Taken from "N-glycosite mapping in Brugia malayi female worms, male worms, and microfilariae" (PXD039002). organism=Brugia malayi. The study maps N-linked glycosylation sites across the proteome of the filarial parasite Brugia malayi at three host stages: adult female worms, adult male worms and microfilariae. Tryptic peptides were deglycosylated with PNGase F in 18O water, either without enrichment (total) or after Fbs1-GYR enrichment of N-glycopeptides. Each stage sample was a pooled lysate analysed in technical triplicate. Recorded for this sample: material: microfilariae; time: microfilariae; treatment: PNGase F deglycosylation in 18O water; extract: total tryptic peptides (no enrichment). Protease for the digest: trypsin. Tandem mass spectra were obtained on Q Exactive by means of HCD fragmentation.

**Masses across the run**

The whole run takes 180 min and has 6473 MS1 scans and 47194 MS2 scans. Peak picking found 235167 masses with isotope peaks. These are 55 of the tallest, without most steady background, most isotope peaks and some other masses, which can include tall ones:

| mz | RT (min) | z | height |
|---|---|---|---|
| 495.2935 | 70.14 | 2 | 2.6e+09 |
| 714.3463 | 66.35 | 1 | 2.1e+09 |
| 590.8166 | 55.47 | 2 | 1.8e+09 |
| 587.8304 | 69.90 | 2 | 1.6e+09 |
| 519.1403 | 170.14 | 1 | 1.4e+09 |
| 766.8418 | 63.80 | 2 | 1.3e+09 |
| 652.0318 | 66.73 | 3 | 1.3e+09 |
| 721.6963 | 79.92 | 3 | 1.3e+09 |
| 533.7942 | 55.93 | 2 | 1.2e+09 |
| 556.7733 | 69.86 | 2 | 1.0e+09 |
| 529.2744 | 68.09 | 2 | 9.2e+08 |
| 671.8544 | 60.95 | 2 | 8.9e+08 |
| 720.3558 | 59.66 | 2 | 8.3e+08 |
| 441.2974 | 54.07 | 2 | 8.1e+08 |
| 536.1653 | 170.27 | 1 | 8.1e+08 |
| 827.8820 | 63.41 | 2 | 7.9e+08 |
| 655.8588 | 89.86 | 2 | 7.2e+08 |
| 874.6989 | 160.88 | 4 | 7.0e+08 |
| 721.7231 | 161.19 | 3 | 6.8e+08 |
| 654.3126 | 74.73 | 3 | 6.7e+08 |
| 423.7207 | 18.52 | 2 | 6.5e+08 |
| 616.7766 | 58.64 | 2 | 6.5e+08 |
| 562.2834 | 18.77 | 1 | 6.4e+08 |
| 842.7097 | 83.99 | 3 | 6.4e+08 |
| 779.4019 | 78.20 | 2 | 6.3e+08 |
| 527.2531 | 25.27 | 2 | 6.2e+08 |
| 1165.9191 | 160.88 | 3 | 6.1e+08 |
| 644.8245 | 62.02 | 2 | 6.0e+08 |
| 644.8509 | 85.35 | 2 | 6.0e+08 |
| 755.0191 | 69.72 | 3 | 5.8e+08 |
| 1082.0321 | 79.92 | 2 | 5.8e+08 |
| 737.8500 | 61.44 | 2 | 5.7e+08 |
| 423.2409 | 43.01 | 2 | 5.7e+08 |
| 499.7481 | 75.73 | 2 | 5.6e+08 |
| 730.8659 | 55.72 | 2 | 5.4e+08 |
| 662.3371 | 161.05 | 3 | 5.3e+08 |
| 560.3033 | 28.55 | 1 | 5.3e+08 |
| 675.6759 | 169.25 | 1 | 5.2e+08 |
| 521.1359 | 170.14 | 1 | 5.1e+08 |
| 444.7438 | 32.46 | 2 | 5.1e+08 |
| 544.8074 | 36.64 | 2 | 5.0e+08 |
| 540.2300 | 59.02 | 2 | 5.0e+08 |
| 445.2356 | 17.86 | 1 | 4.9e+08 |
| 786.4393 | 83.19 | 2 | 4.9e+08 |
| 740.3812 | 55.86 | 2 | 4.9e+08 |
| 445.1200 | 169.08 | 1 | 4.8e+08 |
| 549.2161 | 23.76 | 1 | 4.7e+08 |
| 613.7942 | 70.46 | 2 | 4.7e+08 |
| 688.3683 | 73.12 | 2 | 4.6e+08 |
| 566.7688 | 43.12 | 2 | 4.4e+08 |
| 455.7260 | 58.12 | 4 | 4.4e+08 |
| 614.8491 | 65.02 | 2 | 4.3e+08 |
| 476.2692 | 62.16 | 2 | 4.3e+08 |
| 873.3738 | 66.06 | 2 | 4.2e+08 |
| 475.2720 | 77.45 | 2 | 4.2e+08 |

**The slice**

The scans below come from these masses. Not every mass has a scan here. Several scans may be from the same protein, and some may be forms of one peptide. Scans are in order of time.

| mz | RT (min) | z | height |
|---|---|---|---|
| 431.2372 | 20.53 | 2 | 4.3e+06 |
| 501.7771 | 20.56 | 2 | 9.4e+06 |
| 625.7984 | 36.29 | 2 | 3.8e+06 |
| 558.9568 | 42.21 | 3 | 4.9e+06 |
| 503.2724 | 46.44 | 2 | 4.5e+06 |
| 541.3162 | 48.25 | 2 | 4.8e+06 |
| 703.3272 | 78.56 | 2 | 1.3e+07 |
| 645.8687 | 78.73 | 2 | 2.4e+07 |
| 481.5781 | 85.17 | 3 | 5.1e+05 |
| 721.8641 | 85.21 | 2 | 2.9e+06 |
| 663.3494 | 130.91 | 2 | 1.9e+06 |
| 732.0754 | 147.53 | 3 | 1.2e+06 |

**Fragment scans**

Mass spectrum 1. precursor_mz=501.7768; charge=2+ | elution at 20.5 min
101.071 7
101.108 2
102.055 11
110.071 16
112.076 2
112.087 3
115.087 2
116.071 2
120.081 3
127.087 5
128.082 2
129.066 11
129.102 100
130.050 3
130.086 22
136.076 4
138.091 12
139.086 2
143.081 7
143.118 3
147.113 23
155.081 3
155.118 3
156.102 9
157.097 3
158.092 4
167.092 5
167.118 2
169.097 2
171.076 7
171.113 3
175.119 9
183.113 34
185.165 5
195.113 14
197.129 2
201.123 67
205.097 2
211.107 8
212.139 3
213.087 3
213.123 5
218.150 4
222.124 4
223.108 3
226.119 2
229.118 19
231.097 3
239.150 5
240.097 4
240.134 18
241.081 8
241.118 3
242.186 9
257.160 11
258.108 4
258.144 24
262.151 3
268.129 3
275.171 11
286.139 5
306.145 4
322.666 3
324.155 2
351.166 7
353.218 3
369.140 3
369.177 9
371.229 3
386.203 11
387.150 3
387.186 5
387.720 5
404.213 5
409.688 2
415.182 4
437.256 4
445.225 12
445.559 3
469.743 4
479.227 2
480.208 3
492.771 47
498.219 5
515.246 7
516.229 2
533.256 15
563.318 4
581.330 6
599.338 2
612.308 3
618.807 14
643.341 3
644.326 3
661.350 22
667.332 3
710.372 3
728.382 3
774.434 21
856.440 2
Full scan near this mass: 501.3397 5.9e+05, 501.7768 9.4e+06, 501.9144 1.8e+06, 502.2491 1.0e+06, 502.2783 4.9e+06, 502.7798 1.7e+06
Leading candidate: EVIKEEQK (confidence 0.99)
Protein: Bm4893 (Bm4893, A0A1I9GCK7)
Matched peaks: 101.071 [immonium Q], 101.108 [immonium K], 102.055 [a1], 129.102 [y1-H2O], 130.086 [y1-NH3], 147.113 [y1], 201.123 [a2], 211.107 [b2-H2O], 229.118 [b2], 240.097 [EQ-H2O internal], 242.186 [IK internal], 257.160 [y2-H2O], 258.108 [EQ internal], 258.144 [y2-NH3], 275.171 [y2], 322.666 [y5-NH3 2+], 353.218 [IKE-H2O internal], 369.140 [EEQ-H2O internal], 371.229 [IKE internal], 386.203 [y3-H2O], 387.150 [EEQ internal], 387.186 [y3-NH3], 387.720 [y6 2+], 404.213 [y3], 437.256 [y7 2+], 492.771 [p-H2O 2+], 515.246 [y4-H2O], 516.229 [y4-NH3], 533.256 [y4], 581.330 [b5-H2O], 599.338 [b5], 643.341 [y5-H2O], 644.326 [y5-NH3], 661.350 [y5], 710.372 [b6-H2O], 728.382 [b6], 774.434 [y6], 856.440 [b7]

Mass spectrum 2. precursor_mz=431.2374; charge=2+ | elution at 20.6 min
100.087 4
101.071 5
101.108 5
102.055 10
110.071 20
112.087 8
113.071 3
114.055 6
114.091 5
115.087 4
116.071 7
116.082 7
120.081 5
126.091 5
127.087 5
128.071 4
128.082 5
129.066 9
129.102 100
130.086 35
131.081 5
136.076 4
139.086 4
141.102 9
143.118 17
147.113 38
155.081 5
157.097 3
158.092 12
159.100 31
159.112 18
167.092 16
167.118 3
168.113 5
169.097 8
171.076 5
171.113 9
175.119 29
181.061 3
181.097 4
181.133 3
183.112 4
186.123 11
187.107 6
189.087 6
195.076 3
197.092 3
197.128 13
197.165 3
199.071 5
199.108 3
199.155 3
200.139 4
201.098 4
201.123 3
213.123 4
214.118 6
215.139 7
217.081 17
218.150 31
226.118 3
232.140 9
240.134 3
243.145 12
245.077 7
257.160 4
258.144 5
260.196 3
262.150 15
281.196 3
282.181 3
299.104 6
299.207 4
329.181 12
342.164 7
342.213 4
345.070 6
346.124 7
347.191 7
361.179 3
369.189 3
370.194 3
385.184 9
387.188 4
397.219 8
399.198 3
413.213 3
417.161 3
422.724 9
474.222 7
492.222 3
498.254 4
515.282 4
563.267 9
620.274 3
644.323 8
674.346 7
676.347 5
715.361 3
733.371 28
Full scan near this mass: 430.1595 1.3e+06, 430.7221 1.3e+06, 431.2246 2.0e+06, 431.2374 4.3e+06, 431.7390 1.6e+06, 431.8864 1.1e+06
Leading candidate: KGITDEAK (confidence 0.99)
Protein: Bm4893 (Bm4893, A0A1I9GCK7)
Matched peaks: 101.108 [a1], 102.055 [immonium E], 129.102 [y1-H2O], 130.086 [y1-NH3], 147.113 [y1], 168.113 [b2-H2O], 169.097 [b2-NH3], 186.123 [b2], 200.139 [y2-H2O], 201.123 [y2-NH3], 218.150 [y2], 258.144 [b5 2+], 281.196 [b3-H2O], 282.181 [b3-NH3], 299.207 [b3], 329.181 [y3-H2O], 346.124 [TDE internal], 347.191 [y3], 387.188 [GITD internal], 417.161 [TDEA internal], 422.724 [p-NH3 2+], 498.254 [b5-NH3], 515.282 [b5], 563.267 [y5], 644.323 [b6], 676.347 [y6], 715.361 [b7], 733.371 [y7]

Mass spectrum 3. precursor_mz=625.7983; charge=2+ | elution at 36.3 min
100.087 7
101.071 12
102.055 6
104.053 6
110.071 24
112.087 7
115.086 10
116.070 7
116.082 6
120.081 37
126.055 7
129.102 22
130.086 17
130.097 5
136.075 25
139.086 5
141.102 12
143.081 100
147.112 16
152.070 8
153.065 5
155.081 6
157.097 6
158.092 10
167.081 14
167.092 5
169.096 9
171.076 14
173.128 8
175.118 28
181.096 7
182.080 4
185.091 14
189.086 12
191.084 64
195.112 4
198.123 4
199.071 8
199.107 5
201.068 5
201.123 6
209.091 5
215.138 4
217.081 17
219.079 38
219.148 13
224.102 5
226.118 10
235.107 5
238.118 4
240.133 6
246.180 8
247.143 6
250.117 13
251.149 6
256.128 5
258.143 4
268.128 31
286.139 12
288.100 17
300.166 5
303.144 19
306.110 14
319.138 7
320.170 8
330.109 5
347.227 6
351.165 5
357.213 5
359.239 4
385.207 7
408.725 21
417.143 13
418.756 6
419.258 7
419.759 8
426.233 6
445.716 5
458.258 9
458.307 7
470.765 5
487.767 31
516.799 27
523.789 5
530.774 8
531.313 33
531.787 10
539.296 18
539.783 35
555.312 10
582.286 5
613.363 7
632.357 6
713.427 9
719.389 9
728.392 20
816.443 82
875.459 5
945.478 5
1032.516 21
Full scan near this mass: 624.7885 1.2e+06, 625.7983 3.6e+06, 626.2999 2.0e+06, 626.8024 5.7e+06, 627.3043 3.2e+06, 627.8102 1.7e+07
Leading candidate: SMSEPSTPSTVK (confidence 0.99)
Protein: Bm4893 (Bm4893, A0A1I9GCK7)
Matched peaks: 102.055 [immonium E], 104.053 [immonium M], 129.102 [y1-H2O], 130.086 [y1-NH3], 147.112 [y1], 191.084 [a2], 201.068 [b2-H2O], 219.079 [b2], 246.180 [y2], 268.128 [PST-H2O internal], 286.139 [PST internal], 288.100 [b3-H2O], 306.110 [b3], 347.227 [y3], 385.207 [PSTV internal], 408.725 [y8 2+], 417.143 [b4-H2O], 531.313 [y5], 582.286 [y11 2+], 632.357 [y6], 719.389 [y7], 816.443 [y8], 945.478 [y9], 1032.516 [y10]

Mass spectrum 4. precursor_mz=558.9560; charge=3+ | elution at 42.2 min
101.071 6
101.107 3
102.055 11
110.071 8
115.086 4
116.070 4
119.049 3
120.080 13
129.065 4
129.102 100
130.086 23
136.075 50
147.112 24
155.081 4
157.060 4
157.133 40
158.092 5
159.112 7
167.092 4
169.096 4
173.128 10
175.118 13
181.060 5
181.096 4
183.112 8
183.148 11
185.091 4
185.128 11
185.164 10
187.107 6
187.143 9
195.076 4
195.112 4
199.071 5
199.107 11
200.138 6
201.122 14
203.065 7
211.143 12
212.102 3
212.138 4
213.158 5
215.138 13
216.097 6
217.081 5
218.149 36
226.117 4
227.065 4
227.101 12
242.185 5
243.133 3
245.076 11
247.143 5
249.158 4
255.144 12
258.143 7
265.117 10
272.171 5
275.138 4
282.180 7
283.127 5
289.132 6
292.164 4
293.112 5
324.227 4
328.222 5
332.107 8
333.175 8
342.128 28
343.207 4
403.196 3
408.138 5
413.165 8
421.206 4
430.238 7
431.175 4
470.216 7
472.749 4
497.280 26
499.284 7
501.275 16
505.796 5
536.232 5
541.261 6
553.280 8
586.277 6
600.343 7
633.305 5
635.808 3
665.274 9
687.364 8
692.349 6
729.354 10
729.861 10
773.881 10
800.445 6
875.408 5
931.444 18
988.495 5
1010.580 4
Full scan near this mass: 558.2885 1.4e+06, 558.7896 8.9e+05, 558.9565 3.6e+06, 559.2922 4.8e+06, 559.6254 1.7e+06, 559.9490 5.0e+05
Leading candidate: KYEDEPLLKPEDAK (confidence 0.99)
Protein: Bm4893 (Bm4893, A0A1I9GCK7)
Matched peaks: 101.107 [a1], 102.055 [immonium E], 129.102 [y1-H2O], 130.086 [y1-NH3], 136.075 [immonium Y], 147.112 [y1], 167.092 [y3 2+], 200.138 [y2-H2O], 201.122 [y2-NH3], 218.149 [y2], 275.138 [b2-NH3], 292.164 [b2], 324.227 [PLL internal], 333.175 [y3], 342.128 [DEP internal], 403.196 [b3-H2O], 408.138 [YED internal], 413.165 [PEDA internal], 421.206 [b3], 497.280 [y9-NH3 2+], 505.796 [y9 2+], 536.232 [b4], 541.261 [y5-H2O], 553.280 [p-NH3 3+], 665.274 [b5], 687.364 [y6], 692.349 [y12 2+], 729.354 [b12 2+], 729.861 [b12 2+ 13C], 773.881 [y13 2+], 800.445 [y7], 875.408 [b7], 988.495 [b8], 1010.580 [y9]
Further peaks fit a co-eluting peptide: AISDEVASAPR [z=2] - 175.118 [y1], 185.128 [b2], 272.171 [y2], 343.207 [y3], 430.238 [y4], 501.275 [y5], 600.343 [y6], 931.444 [y9]

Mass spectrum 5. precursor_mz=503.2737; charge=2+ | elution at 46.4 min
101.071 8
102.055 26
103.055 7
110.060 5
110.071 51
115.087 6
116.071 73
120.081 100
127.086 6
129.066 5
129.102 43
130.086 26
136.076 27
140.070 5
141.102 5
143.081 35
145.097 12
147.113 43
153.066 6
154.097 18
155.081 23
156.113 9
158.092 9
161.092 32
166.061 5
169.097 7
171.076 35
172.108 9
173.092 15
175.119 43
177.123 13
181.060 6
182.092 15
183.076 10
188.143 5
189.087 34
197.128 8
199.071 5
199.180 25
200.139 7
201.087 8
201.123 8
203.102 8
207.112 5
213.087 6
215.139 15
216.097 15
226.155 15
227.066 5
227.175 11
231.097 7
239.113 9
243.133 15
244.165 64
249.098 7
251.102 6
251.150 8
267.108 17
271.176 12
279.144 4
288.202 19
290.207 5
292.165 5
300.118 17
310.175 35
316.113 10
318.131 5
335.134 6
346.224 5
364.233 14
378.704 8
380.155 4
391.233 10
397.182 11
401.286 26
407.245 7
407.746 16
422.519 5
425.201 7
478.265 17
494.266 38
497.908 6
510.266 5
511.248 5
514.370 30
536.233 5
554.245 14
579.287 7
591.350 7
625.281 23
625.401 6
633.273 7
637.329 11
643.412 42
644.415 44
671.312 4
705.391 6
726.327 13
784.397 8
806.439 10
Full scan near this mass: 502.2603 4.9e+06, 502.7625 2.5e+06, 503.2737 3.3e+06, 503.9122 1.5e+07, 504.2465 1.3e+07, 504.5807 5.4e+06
Leading candidate: QATNISFPK (confidence 0.99)
Protein: Bm4893 (Bm4893, A0A1I9GCK7)
Matched peaks: 101.071 [a1], 120.081 [immonium F], 129.102 [y1-H2O], 130.086 [y1-NH3], 147.113 [y1], 172.108 [a2], 182.092 [b2-H2O], 183.076 [b2-NH3], 226.155 [y2-H2O], 244.165 [y2], 391.233 [y3], 397.182 [b4-H2O], 478.265 [y4], 494.266 [p-H2O 2+], 510.266 [b5-H2O], 511.248 [b5-NH3], 591.350 [y5], 705.391 [y6], 806.439 [y7]

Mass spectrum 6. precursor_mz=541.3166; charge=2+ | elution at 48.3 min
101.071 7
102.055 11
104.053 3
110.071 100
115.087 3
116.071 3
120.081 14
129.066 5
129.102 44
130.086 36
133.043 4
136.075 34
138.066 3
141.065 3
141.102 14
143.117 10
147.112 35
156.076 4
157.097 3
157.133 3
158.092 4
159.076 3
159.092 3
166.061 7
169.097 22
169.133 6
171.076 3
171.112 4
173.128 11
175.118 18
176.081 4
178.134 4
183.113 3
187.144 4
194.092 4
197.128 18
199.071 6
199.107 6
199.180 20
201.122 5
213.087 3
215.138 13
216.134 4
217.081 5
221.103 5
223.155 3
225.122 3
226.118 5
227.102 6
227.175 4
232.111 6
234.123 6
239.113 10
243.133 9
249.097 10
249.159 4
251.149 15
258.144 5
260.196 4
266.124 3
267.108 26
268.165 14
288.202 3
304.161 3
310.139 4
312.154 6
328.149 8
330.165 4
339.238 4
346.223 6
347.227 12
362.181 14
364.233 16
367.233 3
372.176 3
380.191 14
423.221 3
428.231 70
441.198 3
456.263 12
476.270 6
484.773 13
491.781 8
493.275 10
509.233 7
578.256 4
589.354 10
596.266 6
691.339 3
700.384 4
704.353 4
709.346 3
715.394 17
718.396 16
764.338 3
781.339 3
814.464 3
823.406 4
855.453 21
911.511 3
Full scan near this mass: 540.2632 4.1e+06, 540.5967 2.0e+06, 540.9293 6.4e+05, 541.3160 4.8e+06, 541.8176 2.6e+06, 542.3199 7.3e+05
Leading candidate: ILHEIESLK (confidence 0.99)
Protein: Bm4893 (Bm4893, A0A1I9GCK7)
Matched peaks: 102.055 [immonium E], 110.071 [immonium H], 129.102 [y1-H2O], 130.086 [y1-NH3], 147.112 [y1], 199.180 [a2], 227.175 [b2], 260.196 [y2], 312.154 [IES-H2O internal], 330.165 [IES internal], 346.223 [b3-H2O], 347.227 [y3], 362.181 [LHE-H2O internal], 364.233 [b3], 372.176 [EIE internal], 380.191 [LHE internal], 428.231 [y7 2+], 476.270 [y4], 484.773 [y8 2+], 493.275 [b4], 509.233 [HEIE internal], 589.354 [y5], 700.384 [y6-H2O], 718.396 [y6], 855.453 [y7]

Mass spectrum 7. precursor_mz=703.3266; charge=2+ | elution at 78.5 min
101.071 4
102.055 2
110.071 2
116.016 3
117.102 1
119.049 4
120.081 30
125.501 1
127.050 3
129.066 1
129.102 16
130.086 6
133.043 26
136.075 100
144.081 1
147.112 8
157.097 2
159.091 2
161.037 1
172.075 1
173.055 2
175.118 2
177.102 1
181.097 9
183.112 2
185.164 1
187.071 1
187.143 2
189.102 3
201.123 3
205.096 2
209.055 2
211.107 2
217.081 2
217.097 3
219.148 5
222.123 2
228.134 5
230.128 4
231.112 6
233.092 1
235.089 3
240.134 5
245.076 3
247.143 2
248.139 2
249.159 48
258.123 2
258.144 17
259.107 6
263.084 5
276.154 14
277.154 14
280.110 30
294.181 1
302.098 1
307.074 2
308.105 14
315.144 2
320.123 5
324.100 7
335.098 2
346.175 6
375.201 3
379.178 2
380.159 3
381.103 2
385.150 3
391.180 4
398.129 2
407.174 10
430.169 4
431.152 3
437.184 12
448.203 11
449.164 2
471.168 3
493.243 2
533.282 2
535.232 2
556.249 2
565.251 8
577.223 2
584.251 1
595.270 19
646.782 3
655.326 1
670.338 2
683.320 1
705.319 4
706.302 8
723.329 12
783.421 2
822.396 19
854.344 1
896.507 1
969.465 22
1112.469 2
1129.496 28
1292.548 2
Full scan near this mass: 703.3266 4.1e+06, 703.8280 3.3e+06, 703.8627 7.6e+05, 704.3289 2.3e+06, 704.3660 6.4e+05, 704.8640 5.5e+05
Leading candidate: LYC[+57.0215]FVQFGDEK (confidence 0.99)
Protein: Bm4893 (Bm4893, A0A1I9GCK7)
Matched peaks: 101.071 [immonium Q], 102.055 [immonium E], 120.081 [immonium F], 129.102 [y1-H2O], 130.086 [y1-NH3], 133.043 [immonium C(cam)], 136.075 [immonium Y], 147.112 [y1], 173.055 [GD internal], 177.102 [FG-CO internal], 205.096 [FG internal], 217.081 [DE-CO internal], 219.148 [FV-CO internal], 228.134 [VQ internal], 245.076 [DE internal], 247.143 [FV internal], 249.159 [a2], 258.144 [y2-H2O], 276.154 [y2], 277.154 [b2], 280.110 [C[+57.0215]F-CO internal], 302.098 [GDE internal], 308.105 [C[+57.0215]F internal], 320.123 [FGD internal], 324.100 [YC[+57.0215] internal], 375.201 [FVQ internal], 391.180 [y3], 407.174 [C[+57.0215]FV internal], 437.184 [b3], 448.203 [y4], 449.164 [FGDE internal], 471.168 [YC[+57.0215]F internal], 535.232 [C[+57.0215]FVQ internal], 556.249 [y9-H2O 2+], 565.251 [y9 2+], 584.251 [b4], 595.270 [y5], 646.782 [y10 2+], 655.326 [a5], 683.320 [b5], 705.319 [y6-H2O], 706.302 [y6-NH3], 723.329 [y6], 822.396 [y7], 969.465 [y8], 1129.496 [y9], 1292.548 [y10]

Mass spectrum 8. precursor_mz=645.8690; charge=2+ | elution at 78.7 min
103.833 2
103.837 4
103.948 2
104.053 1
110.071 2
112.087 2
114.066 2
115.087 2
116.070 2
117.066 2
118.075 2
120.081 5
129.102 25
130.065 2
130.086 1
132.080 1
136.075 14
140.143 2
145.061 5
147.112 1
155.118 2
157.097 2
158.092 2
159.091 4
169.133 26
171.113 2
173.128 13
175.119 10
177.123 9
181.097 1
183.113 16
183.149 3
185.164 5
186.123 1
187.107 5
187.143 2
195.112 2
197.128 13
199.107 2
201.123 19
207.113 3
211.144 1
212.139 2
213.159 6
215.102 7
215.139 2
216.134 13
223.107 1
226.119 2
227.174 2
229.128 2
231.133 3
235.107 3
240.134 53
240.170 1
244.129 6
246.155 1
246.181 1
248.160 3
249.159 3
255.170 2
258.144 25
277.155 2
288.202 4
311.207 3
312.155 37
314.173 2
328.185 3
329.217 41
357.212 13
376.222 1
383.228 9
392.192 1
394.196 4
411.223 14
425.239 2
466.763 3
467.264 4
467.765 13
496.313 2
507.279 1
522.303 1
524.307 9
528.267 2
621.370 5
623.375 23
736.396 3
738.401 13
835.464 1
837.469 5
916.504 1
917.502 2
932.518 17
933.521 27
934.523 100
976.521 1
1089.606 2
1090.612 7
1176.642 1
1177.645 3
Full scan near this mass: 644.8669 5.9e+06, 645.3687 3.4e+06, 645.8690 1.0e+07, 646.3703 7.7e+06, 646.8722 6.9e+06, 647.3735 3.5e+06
Leading candidate: ISGVPVDVLYAR picked at isotope +2 (confidence 0.99)
Protein: Bm4893 (Bm4893, A0A1I9GCK7)
Matched peaks: 112.087 [immonium R-NH3], 136.075 [immonium Y], 158.092 [y1-NH3], 173.128 [a2], 175.119 [y1], 183.113 [b2-H2O], 201.123 [b2], 226.119 [SGV-H2O internal], 229.128 [y2-NH3], 240.134 [b3-H2O], 244.129 [SGV internal], 246.155 [y2], 258.144 [b3], 312.155 [PVD internal], 314.173 [VDV internal], 328.185 [DVL internal], 329.217 [a4], 357.212 [b4], 376.222 [VLY internal], 392.192 [y3-NH3], 411.223 [VPVD internal], 466.763 [y8 2+], 467.264 [y8 2+ 13C], 467.765 [y8 2+ 13C2], 522.303 [y4], 524.307 [PVDVL internal], 621.370 [y5], 736.396 [y6], 835.464 [y7], 932.518 [y8], 933.521 [y8 13C], 934.523 [y8 13C2]

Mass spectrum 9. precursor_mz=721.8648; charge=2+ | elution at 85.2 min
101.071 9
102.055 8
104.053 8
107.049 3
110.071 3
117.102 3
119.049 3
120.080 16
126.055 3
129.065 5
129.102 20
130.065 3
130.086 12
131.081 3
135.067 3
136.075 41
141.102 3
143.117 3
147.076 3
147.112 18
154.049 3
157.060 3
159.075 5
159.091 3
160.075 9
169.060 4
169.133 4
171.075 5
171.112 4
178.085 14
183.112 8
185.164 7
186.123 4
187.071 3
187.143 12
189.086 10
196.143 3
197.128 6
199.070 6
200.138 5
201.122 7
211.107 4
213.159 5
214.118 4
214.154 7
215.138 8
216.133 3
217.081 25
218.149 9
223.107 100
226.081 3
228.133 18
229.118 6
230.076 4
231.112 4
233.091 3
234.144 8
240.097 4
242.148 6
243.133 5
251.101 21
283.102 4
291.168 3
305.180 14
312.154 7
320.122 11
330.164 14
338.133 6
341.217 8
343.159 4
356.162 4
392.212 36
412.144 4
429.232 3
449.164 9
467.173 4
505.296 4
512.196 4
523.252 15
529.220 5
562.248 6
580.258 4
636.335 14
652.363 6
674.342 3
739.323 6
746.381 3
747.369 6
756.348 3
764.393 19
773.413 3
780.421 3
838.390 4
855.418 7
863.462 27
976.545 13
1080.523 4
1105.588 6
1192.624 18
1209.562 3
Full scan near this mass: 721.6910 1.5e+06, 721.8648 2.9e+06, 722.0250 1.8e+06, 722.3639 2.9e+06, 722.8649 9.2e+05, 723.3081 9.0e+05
Leading candidate: SYSELVQIMSSAK (confidence 0.99)
Protein: Bm4893 (Bm4893, A0A1I9GCK7)
Matched peaks: 101.071 [immonium Q], 102.055 [immonium E], 104.053 [immonium M], 129.102 [y1-H2O], 130.086 [y1-NH3], 131.081 [SA-CO internal], 136.075 [immonium Y], 147.112 [y1], 159.075 [SA internal], 185.164 [LV-CO internal], 189.086 [SE-CO internal], 199.070 [SE-H2O internal], 200.138 [y2-H2O], 201.122 [y2-NH3], 213.159 [LV internal], 214.154 [QI-CO internal], 215.138 [EL-CO internal], 217.081 [SE internal], 218.149 [y2], 223.107 [a2], 228.133 [VQ internal], 233.091 [b2-H2O], 242.148 [QI internal], 243.133 [EL internal], 251.101 [b2], 305.180 [y3], 312.154 [SEL-H2O internal], 320.122 [b3-H2O], 330.164 [SEL internal], 338.133 [b3], 341.217 [LVQ internal], 392.212 [y4], 429.232 [SELV internal], 449.164 [b4-H2O], 467.173 [b4], 523.252 [y5], 562.248 [b5-H2O], 580.258 [b5], 636.335 [y6], 746.381 [y7-H2O], 747.369 [y7-NH3], 764.393 [y7], 863.462 [y8], 976.545 [y9], 1105.588 [y10], 1192.624 [y11]
Further peaks fit a co-eluting peptide: LGEDNINVVEGNEQFISASK [z=3] - 171.112 [b2], 234.144 [y2], 505.296 [y5], 529.220 [b5], 652.363 [y6], 756.348 [b7], 780.421 [y7], 855.418 [b8], 1080.523 [y10], 1209.562 [y11]

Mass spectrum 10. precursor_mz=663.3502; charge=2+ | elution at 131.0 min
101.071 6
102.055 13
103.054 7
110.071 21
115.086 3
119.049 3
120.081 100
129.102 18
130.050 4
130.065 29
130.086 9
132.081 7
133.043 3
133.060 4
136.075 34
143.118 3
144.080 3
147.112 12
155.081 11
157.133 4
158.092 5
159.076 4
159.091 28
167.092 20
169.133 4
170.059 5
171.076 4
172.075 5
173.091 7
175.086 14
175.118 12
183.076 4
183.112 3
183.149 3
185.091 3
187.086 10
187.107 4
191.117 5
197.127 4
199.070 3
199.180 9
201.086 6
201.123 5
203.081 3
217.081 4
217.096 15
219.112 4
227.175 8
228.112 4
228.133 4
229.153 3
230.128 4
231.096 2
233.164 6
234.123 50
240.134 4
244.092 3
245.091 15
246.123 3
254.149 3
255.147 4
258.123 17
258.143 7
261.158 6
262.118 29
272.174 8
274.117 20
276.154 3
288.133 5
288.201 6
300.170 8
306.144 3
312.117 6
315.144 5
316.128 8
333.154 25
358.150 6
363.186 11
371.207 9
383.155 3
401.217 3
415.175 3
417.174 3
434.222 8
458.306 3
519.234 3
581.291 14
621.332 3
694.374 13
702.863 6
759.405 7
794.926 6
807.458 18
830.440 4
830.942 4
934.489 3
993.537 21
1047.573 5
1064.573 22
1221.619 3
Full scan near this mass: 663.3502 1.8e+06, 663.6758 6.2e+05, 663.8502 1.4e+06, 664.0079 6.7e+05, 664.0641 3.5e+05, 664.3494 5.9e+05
Leading candidate: NFAWLIFASEK (confidence 0.99)
Protein: Bm4893 (Bm4893, A0A1I9GCK7)
Matched peaks: 102.055 [immonium E], 120.081 [immonium F], 129.102 [y1-H2O], 130.086 [y1-NH3], 147.112 [y1], 159.076 [AS internal], 159.091 [immonium W], 191.117 [FA-CO internal], 199.070 [SE-H2O internal], 199.180 [LI-CO internal], 217.081 [SE internal], 219.112 [FA internal], 227.175 [LI internal], 230.128 [AW-CO internal], 233.164 [IF-CO internal], 234.123 [a2], 245.091 [b2-NH3], 258.123 [AW internal], 258.143 [y2-H2O], 261.158 [IF internal], 262.118 [b2], 272.174 [WL-CO internal], 276.154 [y2], 288.133 [FAS-H2O internal], 300.170 [WL internal], 306.144 [FAS internal], 315.144 [b3-H2O], 316.128 [b3-NH3], 333.154 [b3], 363.186 [y3], 371.207 [AWL internal], 434.222 [y4], 519.234 [b4], 581.291 [y5], 694.374 [y6], 807.458 [y7], 993.537 [y8], 1064.573 [y9]

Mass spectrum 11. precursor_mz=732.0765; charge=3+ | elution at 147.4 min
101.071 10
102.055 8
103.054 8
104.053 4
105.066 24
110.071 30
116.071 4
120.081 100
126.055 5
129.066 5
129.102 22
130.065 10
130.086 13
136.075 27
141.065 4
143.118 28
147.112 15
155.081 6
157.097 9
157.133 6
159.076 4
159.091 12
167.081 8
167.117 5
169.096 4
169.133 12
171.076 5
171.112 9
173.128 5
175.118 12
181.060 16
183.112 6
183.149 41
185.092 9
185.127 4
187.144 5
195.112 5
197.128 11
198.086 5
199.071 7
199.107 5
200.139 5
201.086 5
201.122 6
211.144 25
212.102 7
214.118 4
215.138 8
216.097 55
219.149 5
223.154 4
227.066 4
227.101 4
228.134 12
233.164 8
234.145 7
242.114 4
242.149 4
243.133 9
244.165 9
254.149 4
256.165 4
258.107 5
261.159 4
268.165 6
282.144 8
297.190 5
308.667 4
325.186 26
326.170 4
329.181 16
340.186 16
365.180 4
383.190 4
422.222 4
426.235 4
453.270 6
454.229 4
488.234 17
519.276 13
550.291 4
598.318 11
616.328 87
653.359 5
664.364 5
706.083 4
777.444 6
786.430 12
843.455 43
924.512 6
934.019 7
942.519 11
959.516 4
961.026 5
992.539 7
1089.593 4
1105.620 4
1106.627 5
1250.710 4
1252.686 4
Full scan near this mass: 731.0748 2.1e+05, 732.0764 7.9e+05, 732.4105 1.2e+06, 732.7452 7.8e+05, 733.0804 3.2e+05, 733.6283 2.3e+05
Leading candidate: SQLPINPLELFVGGLPPSTSK (confidence 0.99)
Protein: Bm4893 (Bm4893, A0A1I9GCK7)
Matched peaks: 101.071 [immonium Q], 102.055 [immonium E], 120.081 [immonium F], 129.102 [y1-H2O], 130.086 [y1-NH3], 147.112 [y1], 198.086 [b2-H2O], 199.071 [b2-NH3], 214.118 [VGG internal], 216.097 [b2], 228.134 [GGL internal], 234.145 [y2], 268.165 [GLP internal], 282.144 [PPS internal], 308.667 [y6 2+], 325.186 [PIN internal], 329.181 [b3], 340.186 [PLE internal], 383.190 [PPST internal], 422.222 [y4], 426.235 [b4], 453.270 [PLEL internal], 454.229 [NPLE internal], 519.276 [y5], 598.318 [y6-H2O], 616.328 [y6], 653.359 [b6], 664.364 [PINPLE internal], 786.430 [y8], 843.455 [y9], 924.512 [y10-H2O], 942.519 [y10], 992.539 [b9], 1089.593 [y11], 1105.620 [b10], 1106.627 [b10 13C], 1252.686 [b11]

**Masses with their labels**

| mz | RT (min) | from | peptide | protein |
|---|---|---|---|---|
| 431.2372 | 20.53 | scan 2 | KGITDEAK | Bm4893 (A0A1I9GCK7) |
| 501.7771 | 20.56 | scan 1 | EVIKEEQK | Bm4893 (A0A1I9GCK7) |
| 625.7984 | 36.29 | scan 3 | SMSEPSTPSTVK | Bm4893 (A0A1I9GCK7) |
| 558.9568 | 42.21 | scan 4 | KYEDEPLLKPEDAK | Bm4893 (A0A1I9GCK7) |
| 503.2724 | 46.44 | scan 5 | QATNISFPK | Bm4893 (A0A1I9GCK7) |
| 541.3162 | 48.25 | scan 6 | ILHEIESLK | Bm4893 (A0A1I9GCK7) |
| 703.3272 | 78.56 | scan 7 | LYC[+57.0215]FVQFGDEK | Bm4893 (A0A1I9GCK7) |
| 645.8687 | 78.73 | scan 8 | ISGVPVDVLYAR picked at isotope +2 | Bm4893 (A0A1I9GCK7) |
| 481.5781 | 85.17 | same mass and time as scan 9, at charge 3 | SYSELVQIMSSAK | Bm4893 (A0A1I9GCK7) |
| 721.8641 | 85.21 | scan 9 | SYSELVQIMSSAK | Bm4893 (A0A1I9GCK7) |
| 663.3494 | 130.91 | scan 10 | NFAWLIFASEK | Bm4893 (A0A1I9GCK7) |
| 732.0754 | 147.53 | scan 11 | SQLPINPLELFVGGLPPSTSK | Bm4893 (A0A1I9GCK7) |

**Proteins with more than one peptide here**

- Scans 1, 2, 3, 4, 5, 6, 7, 8, 9, 10 and 11: 11 peptides of Bm4893 (Bm4893, A0A1I9GCK7). These scans cover residues 146-157, 206-218, 503-524, 565-575, 612-632, 641-649, 657-667, 681-692, 695-702 and 772-780 of its 884 residues.